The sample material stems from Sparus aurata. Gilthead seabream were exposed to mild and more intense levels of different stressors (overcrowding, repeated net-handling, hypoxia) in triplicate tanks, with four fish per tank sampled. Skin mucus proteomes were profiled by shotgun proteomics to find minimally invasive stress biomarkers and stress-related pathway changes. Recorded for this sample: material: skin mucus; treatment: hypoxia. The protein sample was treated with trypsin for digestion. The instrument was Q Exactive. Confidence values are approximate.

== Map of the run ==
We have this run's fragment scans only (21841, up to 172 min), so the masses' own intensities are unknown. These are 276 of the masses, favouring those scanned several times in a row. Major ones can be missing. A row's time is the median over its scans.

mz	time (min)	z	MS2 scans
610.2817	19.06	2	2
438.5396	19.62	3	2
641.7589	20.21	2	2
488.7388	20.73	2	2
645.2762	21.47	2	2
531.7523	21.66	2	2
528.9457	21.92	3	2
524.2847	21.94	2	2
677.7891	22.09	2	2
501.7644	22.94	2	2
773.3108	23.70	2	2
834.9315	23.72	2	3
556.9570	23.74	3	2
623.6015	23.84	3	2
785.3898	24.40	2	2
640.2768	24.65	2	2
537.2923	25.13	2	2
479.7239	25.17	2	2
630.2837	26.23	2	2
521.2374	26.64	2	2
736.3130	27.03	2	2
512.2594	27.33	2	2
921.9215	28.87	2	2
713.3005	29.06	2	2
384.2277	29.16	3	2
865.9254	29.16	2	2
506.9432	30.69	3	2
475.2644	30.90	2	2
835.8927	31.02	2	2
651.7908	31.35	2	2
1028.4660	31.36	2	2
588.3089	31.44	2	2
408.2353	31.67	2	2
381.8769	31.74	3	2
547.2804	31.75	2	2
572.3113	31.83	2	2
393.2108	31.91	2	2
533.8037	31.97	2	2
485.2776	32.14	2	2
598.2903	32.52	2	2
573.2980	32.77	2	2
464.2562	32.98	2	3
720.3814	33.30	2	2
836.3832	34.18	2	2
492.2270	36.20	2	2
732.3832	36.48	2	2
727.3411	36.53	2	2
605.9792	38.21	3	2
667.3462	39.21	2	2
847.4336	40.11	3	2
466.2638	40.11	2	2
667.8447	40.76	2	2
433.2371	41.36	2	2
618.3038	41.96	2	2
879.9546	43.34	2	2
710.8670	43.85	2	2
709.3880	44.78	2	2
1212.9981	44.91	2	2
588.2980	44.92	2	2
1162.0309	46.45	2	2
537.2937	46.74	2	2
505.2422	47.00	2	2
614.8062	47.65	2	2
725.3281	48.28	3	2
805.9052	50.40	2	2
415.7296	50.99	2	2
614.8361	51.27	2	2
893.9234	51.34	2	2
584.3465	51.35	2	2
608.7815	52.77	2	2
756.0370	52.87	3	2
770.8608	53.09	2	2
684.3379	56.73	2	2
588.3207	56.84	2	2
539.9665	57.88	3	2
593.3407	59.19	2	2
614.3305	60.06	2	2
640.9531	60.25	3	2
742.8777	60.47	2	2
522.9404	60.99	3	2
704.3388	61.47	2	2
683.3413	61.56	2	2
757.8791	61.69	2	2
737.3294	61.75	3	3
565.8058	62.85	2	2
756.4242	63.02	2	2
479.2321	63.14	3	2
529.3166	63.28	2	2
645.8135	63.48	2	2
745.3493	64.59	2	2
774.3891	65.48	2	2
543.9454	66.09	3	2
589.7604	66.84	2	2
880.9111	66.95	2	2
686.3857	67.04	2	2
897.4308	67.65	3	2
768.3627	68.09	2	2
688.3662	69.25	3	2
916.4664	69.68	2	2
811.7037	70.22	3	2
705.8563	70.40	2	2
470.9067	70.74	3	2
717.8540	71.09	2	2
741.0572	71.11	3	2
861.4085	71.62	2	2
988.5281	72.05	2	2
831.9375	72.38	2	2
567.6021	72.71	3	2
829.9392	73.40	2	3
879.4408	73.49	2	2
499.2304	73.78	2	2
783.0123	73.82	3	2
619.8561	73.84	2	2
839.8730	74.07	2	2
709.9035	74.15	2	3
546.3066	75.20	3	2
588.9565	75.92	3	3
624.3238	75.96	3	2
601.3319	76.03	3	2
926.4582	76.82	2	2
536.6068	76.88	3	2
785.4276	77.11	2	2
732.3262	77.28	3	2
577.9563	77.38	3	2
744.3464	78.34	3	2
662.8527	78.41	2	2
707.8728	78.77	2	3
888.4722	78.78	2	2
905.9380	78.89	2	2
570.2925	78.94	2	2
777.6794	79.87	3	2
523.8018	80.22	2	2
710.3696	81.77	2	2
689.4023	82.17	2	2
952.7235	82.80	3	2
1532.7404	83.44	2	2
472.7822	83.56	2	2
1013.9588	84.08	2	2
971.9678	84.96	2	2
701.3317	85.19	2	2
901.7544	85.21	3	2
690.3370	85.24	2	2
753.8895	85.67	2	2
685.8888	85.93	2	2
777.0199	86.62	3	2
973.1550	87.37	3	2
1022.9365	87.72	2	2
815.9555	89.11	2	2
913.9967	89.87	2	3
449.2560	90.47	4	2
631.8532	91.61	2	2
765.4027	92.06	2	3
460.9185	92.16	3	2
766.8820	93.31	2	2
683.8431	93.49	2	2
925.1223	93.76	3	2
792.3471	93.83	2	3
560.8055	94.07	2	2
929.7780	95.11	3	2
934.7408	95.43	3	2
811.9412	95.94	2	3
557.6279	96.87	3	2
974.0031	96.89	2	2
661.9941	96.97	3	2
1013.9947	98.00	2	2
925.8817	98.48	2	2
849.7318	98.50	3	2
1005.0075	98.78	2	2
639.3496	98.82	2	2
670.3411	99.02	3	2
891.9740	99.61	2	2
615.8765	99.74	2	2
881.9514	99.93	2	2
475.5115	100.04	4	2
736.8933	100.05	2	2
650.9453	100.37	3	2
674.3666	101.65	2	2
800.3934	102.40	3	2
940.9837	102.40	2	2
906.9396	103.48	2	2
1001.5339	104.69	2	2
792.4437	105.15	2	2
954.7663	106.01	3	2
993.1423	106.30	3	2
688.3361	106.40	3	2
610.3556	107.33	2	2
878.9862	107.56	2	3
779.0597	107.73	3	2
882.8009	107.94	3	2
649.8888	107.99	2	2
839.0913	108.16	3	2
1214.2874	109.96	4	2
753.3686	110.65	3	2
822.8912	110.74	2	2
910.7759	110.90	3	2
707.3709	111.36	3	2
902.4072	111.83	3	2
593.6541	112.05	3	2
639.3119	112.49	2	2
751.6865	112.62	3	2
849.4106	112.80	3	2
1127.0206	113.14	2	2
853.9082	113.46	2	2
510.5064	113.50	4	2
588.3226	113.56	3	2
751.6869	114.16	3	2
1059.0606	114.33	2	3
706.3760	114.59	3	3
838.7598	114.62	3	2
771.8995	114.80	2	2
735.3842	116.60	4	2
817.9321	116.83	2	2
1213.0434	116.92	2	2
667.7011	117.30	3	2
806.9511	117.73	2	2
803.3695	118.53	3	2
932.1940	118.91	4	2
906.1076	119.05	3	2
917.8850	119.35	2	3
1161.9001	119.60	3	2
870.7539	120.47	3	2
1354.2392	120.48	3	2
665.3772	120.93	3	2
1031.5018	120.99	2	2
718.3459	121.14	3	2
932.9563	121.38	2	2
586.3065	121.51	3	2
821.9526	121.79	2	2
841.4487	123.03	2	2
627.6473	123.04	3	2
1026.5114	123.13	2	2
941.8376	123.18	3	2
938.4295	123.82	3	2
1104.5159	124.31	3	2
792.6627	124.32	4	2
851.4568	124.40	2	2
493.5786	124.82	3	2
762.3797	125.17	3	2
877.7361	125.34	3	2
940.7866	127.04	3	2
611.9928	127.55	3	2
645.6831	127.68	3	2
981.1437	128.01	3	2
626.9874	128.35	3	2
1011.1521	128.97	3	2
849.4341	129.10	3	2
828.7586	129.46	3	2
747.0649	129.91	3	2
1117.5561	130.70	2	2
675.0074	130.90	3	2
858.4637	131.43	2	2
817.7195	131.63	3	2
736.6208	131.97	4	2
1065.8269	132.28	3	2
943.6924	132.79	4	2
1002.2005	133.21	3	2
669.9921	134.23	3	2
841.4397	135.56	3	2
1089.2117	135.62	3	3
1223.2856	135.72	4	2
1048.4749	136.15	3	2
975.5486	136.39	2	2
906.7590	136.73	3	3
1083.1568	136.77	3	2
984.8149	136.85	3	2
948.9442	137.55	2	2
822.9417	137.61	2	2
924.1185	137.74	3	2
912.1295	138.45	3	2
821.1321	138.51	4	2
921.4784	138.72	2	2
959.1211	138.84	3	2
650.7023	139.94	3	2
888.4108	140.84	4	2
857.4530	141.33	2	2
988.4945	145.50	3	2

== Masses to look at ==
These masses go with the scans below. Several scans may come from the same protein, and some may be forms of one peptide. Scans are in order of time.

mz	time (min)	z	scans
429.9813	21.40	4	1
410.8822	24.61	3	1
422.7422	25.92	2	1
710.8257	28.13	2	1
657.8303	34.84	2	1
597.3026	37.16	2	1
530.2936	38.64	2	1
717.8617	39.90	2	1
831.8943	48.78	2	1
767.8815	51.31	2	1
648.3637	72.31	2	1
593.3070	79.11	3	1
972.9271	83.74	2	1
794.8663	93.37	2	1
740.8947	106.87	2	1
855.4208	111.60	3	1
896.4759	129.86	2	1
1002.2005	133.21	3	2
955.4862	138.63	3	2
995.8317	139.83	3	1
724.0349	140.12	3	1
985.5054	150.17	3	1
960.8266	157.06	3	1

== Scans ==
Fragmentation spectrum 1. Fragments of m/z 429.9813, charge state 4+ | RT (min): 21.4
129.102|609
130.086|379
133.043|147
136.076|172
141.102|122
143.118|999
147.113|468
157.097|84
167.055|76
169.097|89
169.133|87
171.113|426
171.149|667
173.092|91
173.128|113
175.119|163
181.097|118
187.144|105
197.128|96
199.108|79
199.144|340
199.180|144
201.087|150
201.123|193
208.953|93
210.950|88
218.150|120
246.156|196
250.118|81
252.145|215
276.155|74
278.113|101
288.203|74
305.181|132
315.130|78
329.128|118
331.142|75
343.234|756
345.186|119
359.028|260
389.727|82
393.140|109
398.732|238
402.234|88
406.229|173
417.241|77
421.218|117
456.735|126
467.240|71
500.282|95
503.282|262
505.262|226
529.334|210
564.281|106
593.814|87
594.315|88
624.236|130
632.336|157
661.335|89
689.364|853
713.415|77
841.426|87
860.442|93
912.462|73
Call: VVTPSVHHGGVGSPTSAK 0.90
Protein: Acyl-coenzyme A thioesterase 11 (ACOT11, A0A671XTR2)
Peak annotations:
129.10  y(1)-H2O
130.09  y(1)-NH3
147.11  y(1)
171.15  a(2)
199.14  b(2)
201.12  y(2)-NH3
218.15  y(2)
252.15  y(5)++
305.18  y(3)
406.23  y(4)
421.22  internal PSVH
503.28  y(5)
860.44  y(10)

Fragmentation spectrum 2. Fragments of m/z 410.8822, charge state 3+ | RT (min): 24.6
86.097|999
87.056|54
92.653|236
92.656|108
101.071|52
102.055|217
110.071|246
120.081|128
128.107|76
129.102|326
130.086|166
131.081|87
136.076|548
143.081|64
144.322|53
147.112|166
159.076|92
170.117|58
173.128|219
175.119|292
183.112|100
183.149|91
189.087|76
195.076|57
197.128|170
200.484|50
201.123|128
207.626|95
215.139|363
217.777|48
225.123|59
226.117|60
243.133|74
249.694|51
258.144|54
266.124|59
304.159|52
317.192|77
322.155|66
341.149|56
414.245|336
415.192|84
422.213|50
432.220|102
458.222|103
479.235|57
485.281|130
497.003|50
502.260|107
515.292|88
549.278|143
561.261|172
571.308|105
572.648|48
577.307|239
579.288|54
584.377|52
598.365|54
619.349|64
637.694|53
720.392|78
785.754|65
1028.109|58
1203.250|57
Call: KVDDIVEQER 0.99
Protein: Nuclear pore complex protein Nup133 (NUP133, A0A671TRN4)
Peak annotations:
86.10  imm L/I
101.07  imm Q
102.06  imm E
175.12  y(1)
304.16  y(2)
322.16  y(5)-NH3++
415.19  y(3)-NH3
432.22  y(3)
458.22  b(4)
561.26  y(4)
571.31  b(5)

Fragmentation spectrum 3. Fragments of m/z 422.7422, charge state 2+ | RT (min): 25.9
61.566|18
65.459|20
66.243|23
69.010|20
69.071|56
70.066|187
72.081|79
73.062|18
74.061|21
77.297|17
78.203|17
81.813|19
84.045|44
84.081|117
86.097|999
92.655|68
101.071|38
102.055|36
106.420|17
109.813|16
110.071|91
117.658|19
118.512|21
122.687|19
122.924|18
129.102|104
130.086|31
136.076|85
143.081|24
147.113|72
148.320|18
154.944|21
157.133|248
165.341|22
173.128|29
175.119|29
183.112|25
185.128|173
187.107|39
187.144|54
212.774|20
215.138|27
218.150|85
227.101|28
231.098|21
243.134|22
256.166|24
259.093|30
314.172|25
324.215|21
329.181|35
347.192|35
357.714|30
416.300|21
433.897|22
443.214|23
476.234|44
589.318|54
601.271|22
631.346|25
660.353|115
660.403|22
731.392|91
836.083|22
Call: IAALEEAK 0.98
Protein: Ezrin b (EZR, A0A671VIE1)
Peak annotations:
84.05  imm E-H2O
84.08  imm K-NH3
86.10  imm L/I
102.06  imm E
129.10  y(1)-H2O
130.09  y(1)-NH3
143.08  internal AA
147.11  y(1)
157.13  a(2)
185.13  b(2)
215.14  internal LE-CO
218.15  y(2)
231.10  internal EE-CO
243.13  internal LE
256.17  b(3)
259.09  internal EE
314.17  internal ALE
329.18  y(3)-H2O
347.19  y(3)
443.21  internal ALEE
476.23  y(4)
589.32  y(5)
660.35  y(6)
731.39  y(7)

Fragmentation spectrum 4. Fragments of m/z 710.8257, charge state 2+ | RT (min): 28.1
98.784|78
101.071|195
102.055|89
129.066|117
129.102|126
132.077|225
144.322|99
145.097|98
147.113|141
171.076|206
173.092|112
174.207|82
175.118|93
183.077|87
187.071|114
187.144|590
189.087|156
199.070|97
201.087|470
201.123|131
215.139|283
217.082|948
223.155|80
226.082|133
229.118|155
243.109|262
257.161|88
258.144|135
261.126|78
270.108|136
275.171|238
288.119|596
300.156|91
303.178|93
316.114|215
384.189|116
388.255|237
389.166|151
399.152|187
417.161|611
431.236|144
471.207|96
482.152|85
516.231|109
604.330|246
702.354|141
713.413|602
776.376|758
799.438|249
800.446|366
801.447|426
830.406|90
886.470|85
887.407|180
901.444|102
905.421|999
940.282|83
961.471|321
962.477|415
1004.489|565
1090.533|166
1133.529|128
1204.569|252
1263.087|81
Call: TDAEVEGDSELQK 0.99
Protein: Lipoxygenase domain-containing protein (LOC115591220, A0A671X1L3)
Peak annotations:
101.07  imm Q
102.06  imm E
129.10  y(1)-H2O
147.11  y(1)
173.09  internal AE-CO
183.08  internal AE-H2O
187.07  internal DA
189.09  a(2)
199.07  b(2)-H2O
201.09  internal AE
201.12  internal EV-CO
217.08  b(2)
229.12  internal EV
257.16  y(2)-H2O
258.14  y(2)-NH3
270.11  b(3)-H2O
275.17  y(2)
288.12  b(3)
300.16  internal AEV
316.11  internal DAE
388.26  y(3)
389.17  a(4)
399.15  b(4)-H2O
417.16  b(4)
516.23  b(5)
604.33  y(5)
776.38  y(7)
887.41  y(8)-H2O
905.42  y(8)
1004.49  y(9)
1133.53  y(10)
1204.57  y(11)

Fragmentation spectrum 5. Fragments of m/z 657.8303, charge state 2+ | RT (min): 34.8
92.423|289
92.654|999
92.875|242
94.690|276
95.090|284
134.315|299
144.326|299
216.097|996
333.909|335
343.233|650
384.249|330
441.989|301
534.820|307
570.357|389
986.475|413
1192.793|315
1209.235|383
Call: TNLDEGDVQPVK 0.90
Protein: RNA-splicing ligase RtcB homolog (RTCB, A0A671WMT3)
Peak annotations:
216.10  b(2)
343.23  y(3)
570.36  y(5)
986.48  y(9)

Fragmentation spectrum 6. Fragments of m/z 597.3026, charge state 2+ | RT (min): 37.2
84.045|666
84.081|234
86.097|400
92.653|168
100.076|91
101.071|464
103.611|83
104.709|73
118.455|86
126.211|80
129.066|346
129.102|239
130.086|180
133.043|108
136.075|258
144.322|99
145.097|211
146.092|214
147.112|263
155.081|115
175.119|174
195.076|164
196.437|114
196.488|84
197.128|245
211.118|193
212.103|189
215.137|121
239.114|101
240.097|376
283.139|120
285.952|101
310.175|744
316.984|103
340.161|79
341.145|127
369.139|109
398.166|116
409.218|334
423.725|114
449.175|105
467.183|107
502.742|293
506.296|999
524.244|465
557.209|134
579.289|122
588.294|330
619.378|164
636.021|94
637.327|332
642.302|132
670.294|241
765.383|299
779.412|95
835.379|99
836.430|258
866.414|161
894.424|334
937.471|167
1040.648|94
Call: QQTGC(+57.02)LPVYK 0.99
Protein: Septin-type G domain-containing protein (A0A671X106)
Peak annotations:
84.05  imm Q-NH3
84.08  imm K-NH3
86.10  imm L/I
101.07  a(1)
129.10  y(1)-H2O
130.09  y(1)-NH3
133.04  imm C(cam)
136.08  imm Y
147.11  y(1)
197.13  internal PV
239.11  b(2)-H2O
240.10  b(2)-NH3
310.18  y(2)
340.16  b(3)-H2O
341.15  b(3)-NH3
398.17  b(4)-NH3
506.30  y(4)
557.21  b(5)-H2O
588.29  precursor-H2O++
619.38  y(5)
670.29  b(6)-H2O
779.41  y(6)
836.43  y(7)
866.41  b(8)-H2O
937.47  y(8)

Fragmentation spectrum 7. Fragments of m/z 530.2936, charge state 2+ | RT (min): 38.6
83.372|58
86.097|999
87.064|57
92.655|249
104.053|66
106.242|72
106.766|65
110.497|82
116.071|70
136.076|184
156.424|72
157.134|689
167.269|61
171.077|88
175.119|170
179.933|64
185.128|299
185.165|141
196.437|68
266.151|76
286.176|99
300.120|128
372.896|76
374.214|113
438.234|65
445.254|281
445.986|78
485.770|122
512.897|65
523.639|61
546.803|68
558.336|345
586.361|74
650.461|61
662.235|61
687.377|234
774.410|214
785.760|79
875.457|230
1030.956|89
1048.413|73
Call: ALTSELAQAR 0.99
Protein: Ezrin b (EZR, A0A671VIE1)
Peak annotations:
86.10  imm L/I
157.13  a(2)
175.12  y(1)
185.13  b(2)
286.18  b(3)
374.21  y(3)
438.23  y(8)++
445.25  y(4)
485.77  y(9)-H2O++
558.34  y(5)
687.38  y(6)
774.41  y(7)
875.46  y(8)

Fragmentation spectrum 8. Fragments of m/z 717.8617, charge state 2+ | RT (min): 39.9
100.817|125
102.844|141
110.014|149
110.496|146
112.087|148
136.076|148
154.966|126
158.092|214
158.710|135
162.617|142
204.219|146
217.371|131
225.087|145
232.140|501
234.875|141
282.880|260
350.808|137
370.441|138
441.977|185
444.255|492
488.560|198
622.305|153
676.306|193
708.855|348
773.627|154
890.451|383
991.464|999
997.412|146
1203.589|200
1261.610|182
Call: LSSRPAFMPSEGR 0.90
Protein: Actinin alpha 4 (ACTN4, A0A671WKF9)
Peak annotations:
112.09  imm R-NH3
158.09  y(1)-NH3
232.14  y(2)
444.26  b(4)
676.31  y(6)
708.86  precursor-H2O++
890.45  b(8)
991.46  y(9)
1203.59  b(11)

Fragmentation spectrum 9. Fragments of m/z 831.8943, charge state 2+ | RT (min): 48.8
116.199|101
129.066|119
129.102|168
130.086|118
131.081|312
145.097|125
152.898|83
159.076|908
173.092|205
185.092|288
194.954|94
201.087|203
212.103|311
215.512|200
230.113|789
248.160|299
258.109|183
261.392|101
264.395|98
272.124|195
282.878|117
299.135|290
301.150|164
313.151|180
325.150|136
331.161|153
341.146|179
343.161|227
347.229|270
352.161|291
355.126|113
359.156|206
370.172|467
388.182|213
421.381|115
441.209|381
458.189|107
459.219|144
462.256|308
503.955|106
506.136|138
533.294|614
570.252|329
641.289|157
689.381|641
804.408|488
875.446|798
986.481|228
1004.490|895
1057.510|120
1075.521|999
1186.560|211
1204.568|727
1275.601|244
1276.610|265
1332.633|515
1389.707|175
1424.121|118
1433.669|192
Call: SAATGAEAEADGVADVTK 0.99
Protein: Methionine aminopeptidase 2 (METAP2, A0A671WX45)
Peak annotations:
129.07  internal GA
129.10  y(1)-H2O
130.09  y(1)-NH3
131.08  a(2)
145.10  internal AT-CO
159.08  b(2)
173.09  internal AT
201.09  internal AE
212.10  b(3)-H2O
230.11  b(3)
248.16  y(2)
258.11  internal GAE
272.12  internal AEA
301.15  internal AATG
313.15  b(4)-H2O
331.16  b(4)
343.16  internal ADGV
347.23  y(3)
359.16  internal TGAE
370.17  b(5)-H2O
388.18  b(5)
441.21  b(6)-H2O
459.22  b(6)
462.26  y(4)
533.29  y(5)
570.25  b(7)-H2O
641.29  b(8)-H2O
689.38  y(7)
804.41  y(8)
875.45  y(9)
986.48  y(10)-H2O
1004.49  y(10)
1057.51  y(11)-H2O
1075.52  y(11)
1186.56  y(12)-H2O
1204.57  y(12)
1275.60  y(13)
1276.61  y(13) 13C
1332.63  y(14)
1433.67  y(15)

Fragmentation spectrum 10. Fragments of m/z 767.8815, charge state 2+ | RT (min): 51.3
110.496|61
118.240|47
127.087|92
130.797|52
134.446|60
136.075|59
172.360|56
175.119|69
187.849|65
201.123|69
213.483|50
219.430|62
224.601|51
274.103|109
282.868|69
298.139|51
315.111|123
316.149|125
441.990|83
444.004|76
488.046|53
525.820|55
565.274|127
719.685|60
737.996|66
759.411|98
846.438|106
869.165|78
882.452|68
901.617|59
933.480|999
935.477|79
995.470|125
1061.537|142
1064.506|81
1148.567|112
Call: LSDASQPSAIATSMR 0.99
Protein: Eukaryotic translation initiation factor 6 (EIF6, A0A671W2X3)
Peak annotations:
175.12  y(1)
201.12  b(2)
274.10  internal SDA
298.14  b(3)-H2O
316.15  b(3)
565.27  y(5)
933.48  y(9)
1061.54  y(10)
1148.57  y(11)

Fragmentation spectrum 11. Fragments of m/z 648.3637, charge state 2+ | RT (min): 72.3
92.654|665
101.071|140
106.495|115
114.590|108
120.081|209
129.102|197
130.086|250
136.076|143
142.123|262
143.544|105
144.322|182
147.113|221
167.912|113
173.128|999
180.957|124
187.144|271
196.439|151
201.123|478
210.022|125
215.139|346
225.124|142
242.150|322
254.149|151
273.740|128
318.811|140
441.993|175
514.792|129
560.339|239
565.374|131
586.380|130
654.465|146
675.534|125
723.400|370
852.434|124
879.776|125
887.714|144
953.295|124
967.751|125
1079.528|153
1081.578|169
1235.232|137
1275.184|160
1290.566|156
Call: LTGTSLYTALQK 0.90
Protein: Annexin (anxa14, A0A671VSA4)
Peak annotations:
101.07  imm Q
129.10  y(1)-H2O
130.09  y(1)-NH3
136.08  imm Y
147.11  y(1)
187.14  a(2)
215.14  b(2)
254.15  b(3)-H2O
560.34  y(5)
723.40  y(6)
1081.58  y(10)

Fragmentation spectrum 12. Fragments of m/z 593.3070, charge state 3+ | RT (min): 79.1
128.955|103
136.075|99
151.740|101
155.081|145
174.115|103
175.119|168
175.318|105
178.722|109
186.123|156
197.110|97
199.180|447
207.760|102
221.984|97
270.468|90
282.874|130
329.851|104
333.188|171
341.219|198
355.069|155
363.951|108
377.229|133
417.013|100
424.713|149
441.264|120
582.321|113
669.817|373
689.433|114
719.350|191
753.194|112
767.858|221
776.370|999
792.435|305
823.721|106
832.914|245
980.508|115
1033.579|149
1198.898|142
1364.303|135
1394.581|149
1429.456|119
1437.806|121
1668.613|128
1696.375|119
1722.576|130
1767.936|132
Call: ILNVFEVDRETEGTR 0.99
Protein: Poly [ADP-ribose] polymerase (PARP3, A0A671UE98)
Peak annotations:
175.12  y(1)
199.18  a(2)
333.19  y(3)
341.22  b(3)
424.71  y(7)++
669.82  y(11)++
719.35  y(12)++
767.86  y(13)-NH3++
776.37  y(13)++
832.91  y(14)++

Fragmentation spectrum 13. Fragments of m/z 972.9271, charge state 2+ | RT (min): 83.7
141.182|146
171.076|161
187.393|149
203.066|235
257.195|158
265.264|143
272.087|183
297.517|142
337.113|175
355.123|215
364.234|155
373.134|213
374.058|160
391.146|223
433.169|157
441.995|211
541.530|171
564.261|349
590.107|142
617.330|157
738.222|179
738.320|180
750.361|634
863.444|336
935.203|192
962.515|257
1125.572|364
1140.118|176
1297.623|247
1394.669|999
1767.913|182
Call: DSSTC(+57.02)PGDYVLSVSENSK 0.99
Protein: V-crk avian sarcoma virus CT10 oncogene homolog-like (CRKL, A0A671X5C2)
Peak annotations:
203.07  b(2)
272.09  b(3)-H2O
373.13  b(4)-H2O
391.15  b(4)
433.17  internal PGDY
564.26  y(5)
750.36  y(7)
863.44  y(8)
962.52  y(9)
1125.57  y(10)
1297.62  y(12)
1394.67  y(13)

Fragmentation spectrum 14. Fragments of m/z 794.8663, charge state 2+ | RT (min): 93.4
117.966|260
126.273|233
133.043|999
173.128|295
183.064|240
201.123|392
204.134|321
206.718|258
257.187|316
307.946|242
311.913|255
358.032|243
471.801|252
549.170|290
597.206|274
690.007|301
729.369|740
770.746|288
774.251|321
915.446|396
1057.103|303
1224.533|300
Call: SLC(+57.02)PDTWPNWQGK 0.90
Protein: Myosin Ic, paralog b (MYO1C, A0A671Y6T2)
Peak annotations:
133.04  imm C(cam)
173.13  a(2)
201.12  b(2)
204.13  y(2)
729.37  y(6)
915.45  y(7)

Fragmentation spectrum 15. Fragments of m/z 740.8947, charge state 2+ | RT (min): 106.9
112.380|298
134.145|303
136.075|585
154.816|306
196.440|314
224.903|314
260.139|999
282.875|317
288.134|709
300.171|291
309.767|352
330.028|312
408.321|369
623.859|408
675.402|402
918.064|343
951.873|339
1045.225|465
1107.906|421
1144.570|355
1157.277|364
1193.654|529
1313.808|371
Call: TWYNQLSLNTLK 0.60
Protein: Vesicle amine transport 1 (VAT1, A0A671XSC5), if the peptide is right
Peak annotations:
136.08  imm Y
260.14  a(2)
288.13  b(2)
675.40  y(6)
1193.65  y(10)

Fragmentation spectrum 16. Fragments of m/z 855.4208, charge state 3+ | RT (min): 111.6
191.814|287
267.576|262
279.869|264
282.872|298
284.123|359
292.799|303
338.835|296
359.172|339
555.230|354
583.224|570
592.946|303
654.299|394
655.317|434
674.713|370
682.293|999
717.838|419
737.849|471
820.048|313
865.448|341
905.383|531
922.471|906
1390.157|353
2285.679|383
Call: unidentified

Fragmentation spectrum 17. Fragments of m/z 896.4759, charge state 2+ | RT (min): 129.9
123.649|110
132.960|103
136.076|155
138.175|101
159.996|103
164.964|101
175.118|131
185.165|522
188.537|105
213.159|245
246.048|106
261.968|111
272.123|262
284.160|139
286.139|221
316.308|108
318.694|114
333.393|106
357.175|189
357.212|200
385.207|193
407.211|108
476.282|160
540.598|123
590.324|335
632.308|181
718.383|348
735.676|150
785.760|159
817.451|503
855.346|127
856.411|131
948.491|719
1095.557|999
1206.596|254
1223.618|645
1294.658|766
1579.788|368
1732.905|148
Call: IVGDLAQFMVQNSLTR 0.99
Protein: Pyruvate carboxylase (PC, A0A671YZ76)
Peak annotations:
175.12  y(1)
185.17  a(2)
213.16  b(2)
272.12  internal VGD
286.14  internal GDL
357.18  internal GDLA
357.21  a(4)
385.21  b(4)
476.28  y(4)
590.32  y(5)
718.38  y(6)
817.45  y(7)
948.49  y(8)
1095.56  y(9)
1206.60  y(10)-NH3
1223.62  y(10)
1294.66  y(11)
1579.79  y(14)

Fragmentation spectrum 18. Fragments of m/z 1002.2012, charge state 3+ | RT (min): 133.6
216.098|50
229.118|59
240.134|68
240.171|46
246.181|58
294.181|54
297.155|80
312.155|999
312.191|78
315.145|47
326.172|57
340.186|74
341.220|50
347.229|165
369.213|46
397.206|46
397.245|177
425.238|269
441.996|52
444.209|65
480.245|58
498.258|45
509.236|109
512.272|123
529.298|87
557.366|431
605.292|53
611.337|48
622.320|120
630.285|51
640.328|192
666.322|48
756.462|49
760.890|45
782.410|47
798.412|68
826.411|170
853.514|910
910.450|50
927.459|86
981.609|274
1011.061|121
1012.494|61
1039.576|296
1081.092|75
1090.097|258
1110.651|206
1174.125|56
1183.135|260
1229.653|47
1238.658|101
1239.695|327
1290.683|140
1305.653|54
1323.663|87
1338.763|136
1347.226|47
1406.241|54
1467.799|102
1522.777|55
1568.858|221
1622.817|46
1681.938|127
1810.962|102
Call: PVDLSQWTGPLELTEVEEKPAQPLTVK 0.99
Protein: Phosphatidylethanolamine binding protein 1 (pebp1, A0A671XG20)
Peak annotations:
216.10  internal SQ
229.12  internal DL
246.18  y(2)
294.18  internal PLT-H2O
297.16  internal PAQ
312.16  b(3)
312.19  internal PLT
315.15  internal QW
340.19  internal PLE
347.23  y(3)
369.21  internal TGPL
397.21  internal GPLE
397.25  a(4)
425.24  b(4)
444.21  internal DLSQ
512.27  b(5)
557.37  y(5)
622.32  b(6)-H2O
640.33  b(6)
756.46  y(7)
798.41  a(7)
826.41  b(7)
853.51  y(8)
927.46  b(8)
981.61  y(9)
1011.06  y(18)++
1039.58  y(19)++
1081.09  y(20)-H2O++
1090.10  y(20)++
1110.65  y(10)
1174.13  y(21)-H2O++
1183.14  y(21)++
1238.66  y(22)-NH3++
1239.70  y(11)
1290.68  y(23)++
1305.65  b(12)-H2O
1323.66  b(12)
1338.76  y(12)
1347.23  y(24)++
1467.80  y(13)
1568.86  y(14)
1681.94  y(15)

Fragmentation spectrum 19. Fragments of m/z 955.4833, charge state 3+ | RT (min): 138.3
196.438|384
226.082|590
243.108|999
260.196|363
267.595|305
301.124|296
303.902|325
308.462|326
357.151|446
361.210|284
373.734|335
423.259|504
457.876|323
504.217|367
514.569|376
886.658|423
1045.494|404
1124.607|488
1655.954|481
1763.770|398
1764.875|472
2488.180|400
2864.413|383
Call: NQNFDGIVLVTQSHDTLTSELEYLK 0.90
Protein: Zgc:152830 (zgc:152830, A0A671U9K6)
Peak annotations:
226.08  b(2)-NH3
243.11  b(2)
260.20  y(2)
357.15  b(3)
423.26  y(3)
504.22  b(4)
1764.88  y(15)
2864.41  precursor

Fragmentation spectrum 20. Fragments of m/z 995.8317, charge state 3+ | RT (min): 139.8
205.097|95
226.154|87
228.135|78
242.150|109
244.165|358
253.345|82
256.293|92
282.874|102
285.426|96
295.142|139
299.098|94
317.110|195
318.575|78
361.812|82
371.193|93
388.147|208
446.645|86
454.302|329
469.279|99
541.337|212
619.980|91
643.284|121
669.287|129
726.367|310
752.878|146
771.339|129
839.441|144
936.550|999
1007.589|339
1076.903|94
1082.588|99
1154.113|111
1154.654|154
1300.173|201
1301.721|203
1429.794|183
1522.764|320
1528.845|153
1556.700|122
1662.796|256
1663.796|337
Call: DSNAGELQVSDGHFVQFFAPANLSPLPK 0.90
Protein: Inter-alpha-trypsin inhibitor heavy chain 2 (ITIH2, A0A671XUQ4)
Peak annotations:
226.15  y(2)-H2O
228.14  internal QV
242.15  internal LQ
244.17  y(2)
295.14  internal FF
299.10  b(3)-H2O
317.11  b(3)
371.19  internal ELQ
388.15  b(4)
454.30  y(4)
541.34  y(5)
669.29  b(7)-H2O
936.55  y(9)
1007.59  y(10)
1154.65  y(11)
1301.72  y(12)
1429.79  y(13)
1528.85  y(14)
1556.70  b(15)

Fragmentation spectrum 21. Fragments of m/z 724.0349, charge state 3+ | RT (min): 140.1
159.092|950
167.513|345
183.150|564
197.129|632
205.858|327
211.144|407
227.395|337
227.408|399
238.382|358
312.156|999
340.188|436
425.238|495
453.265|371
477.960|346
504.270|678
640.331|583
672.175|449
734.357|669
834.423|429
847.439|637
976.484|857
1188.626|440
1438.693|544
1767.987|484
Relative to scan 18, this peptide measures about 834.50 Da lighter. Shared peaks include scan 18's b(3), b(4) and b(6). Moved by the same mass: that scan's y(12) to 504.27 (y(4) here), y(14) to 734.36 (y(6) here), y(15) to 847.44 (y(7) here).
Call: PVDLSQWTGPLELTEVEEK 0.90
Protein: Phosphatidylethanolamine binding protein 1 (pebp1, A0A671XG20)
Peak annotations:
159.09  imm W
183.15  internal PL-CO
197.13  b(2)
211.14  internal PL
312.16  b(3)
340.19  internal PLE
425.24  b(4)
504.27  y(4)
640.33  b(6)
734.36  y(6)
847.44  y(7)
976.48  y(8)

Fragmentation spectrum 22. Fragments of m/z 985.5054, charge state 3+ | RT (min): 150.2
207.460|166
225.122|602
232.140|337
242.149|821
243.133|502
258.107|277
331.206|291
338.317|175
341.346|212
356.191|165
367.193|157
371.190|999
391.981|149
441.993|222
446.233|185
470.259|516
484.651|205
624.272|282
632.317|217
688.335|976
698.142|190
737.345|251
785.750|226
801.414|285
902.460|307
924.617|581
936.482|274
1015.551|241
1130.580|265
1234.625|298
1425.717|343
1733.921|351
Call: (+42.01)-SIQVQPSNPNNPIVFFDITIGGQDVGR 0.90
Protein: Peptidyl-prolyl cis-trans isomerase (PPIH, A0A671TJ79)
Peak annotations:
225.12  b(2)-H2O
232.14  y(2)
242.15  internal IQ
243.13  b(2)
331.21  y(3)
356.19  internal QVQ
371.19  b(3)
446.23  y(4)
470.26  b(4)
624.27  internal PSNPNN
688.34  y(7)
801.41  y(8)
902.46  y(9)
1015.55  y(10)
1130.58  y(11)
1234.63  y(23)-NH3++
1733.92  y(16)

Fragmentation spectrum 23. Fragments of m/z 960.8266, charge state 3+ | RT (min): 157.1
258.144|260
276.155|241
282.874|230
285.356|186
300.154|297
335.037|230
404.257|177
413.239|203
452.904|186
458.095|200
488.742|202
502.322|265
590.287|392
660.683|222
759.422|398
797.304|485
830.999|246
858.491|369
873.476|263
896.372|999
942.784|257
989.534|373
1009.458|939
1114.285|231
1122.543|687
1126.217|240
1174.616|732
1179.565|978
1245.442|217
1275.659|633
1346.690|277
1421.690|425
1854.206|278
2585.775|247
Call: DSDHLNDVLLGLELATGQMVEQLLEK 0.99
Protein: Annexin (anxa14, A0A671VSA4)
Peak annotations:
258.14  y(2)-H2O
276.16  y(2)
300.15  internal GLE
413.24  internal LGLE
502.32  y(4)
590.29  b(11)++
759.42  y(6)
797.30  b(7)
858.49  y(7)
896.37  b(8)
989.53  y(8)
1009.46  b(9)
1122.54  b(10)
1174.62  y(10)
1179.57  b(11)
1275.66  y(11)
1346.69  y(12)
1421.69  b(13)

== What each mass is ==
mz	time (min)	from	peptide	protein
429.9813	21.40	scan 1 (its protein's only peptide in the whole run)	VVTPSVHHGGVGSPTSAK	ACOT11 (rests on one peptide)
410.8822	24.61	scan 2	KVDDIVEQER	NUP133
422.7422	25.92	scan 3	IAALEEAK	EZR
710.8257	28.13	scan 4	TDAEVEGDSELQK	Lipoxygenase domain-containing protein (A0A671X1L3)
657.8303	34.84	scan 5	TNLDEGDVQPVK	RTCB
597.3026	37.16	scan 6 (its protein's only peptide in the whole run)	QQTGC(+57.02)LPVYK	Septin-type G domain-containing protein (A0A671X106) (rests on one peptide)
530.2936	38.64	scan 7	ALTSELAQAR	EZR
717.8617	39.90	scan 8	LSSRPAFMPSEGR	ACTN4
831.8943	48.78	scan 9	SAATGAEAEADGVADVTK	METAP2
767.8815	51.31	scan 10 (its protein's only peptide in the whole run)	LSDASQPSAIATSMR	EIF6 (rests on one peptide)
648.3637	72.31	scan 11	LTGTSLYTALQK	anxa14
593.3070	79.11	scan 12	ILNVFEVDRETEGTR	PARP3
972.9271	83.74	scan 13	DSSTC(+57.02)PGDYVLSVSENSK	CRKL
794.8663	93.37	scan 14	SLC(+57.02)PDTWPNWQGK	MYO1C
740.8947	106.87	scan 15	TWYNQLSLNTLK (uncertain)	VAT1, if the peptide is right
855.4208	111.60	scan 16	unassigned	-
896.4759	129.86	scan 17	IVGDLAQFMVQNSLTR	Pyruvate carboxylase (A0A671YZ76)
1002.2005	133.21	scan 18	PVDLSQWTGPLELTEVEEKPAQPLTVK	pebp1
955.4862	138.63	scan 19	NQNFDGIVLVTQSHDTLTSELEYLK	Zgc:152830 (A0A671U9K6)
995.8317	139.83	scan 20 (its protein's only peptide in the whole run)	DSNAGELQVSDGHFVQFFAPANLSPLPK	ITIH2 (rests on one peptide)
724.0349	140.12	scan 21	PVDLSQWTGPLELTEVEEK	pebp1
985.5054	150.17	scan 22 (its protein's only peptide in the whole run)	(+42.01)-SIQVQPSNPNNPIVFFDITIGGQDVGR	PPIH (rests on one peptide)
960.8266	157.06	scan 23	DSDHLNDVLLGLELATGQMVEQLLEK	anxa14

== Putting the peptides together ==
- Scans 3 and 7: 2 peptides of Ezrin b (EZR, A0A671VIE1). These scans cover residues 501-508 and 605-614 of its 658 residues.
- Scans 11 and 23: 2 peptides of Annexin (anxa14, A0A671VSA4). These scans cover residues 203-228 and 286-297 of its 315 residues.
- Scans 18 and 21: 2 peptides of Phosphatidylethanolamine binding protein 1 (pebp1, A0A671XG20). These scans cover residues 2-28 of its 187 residues.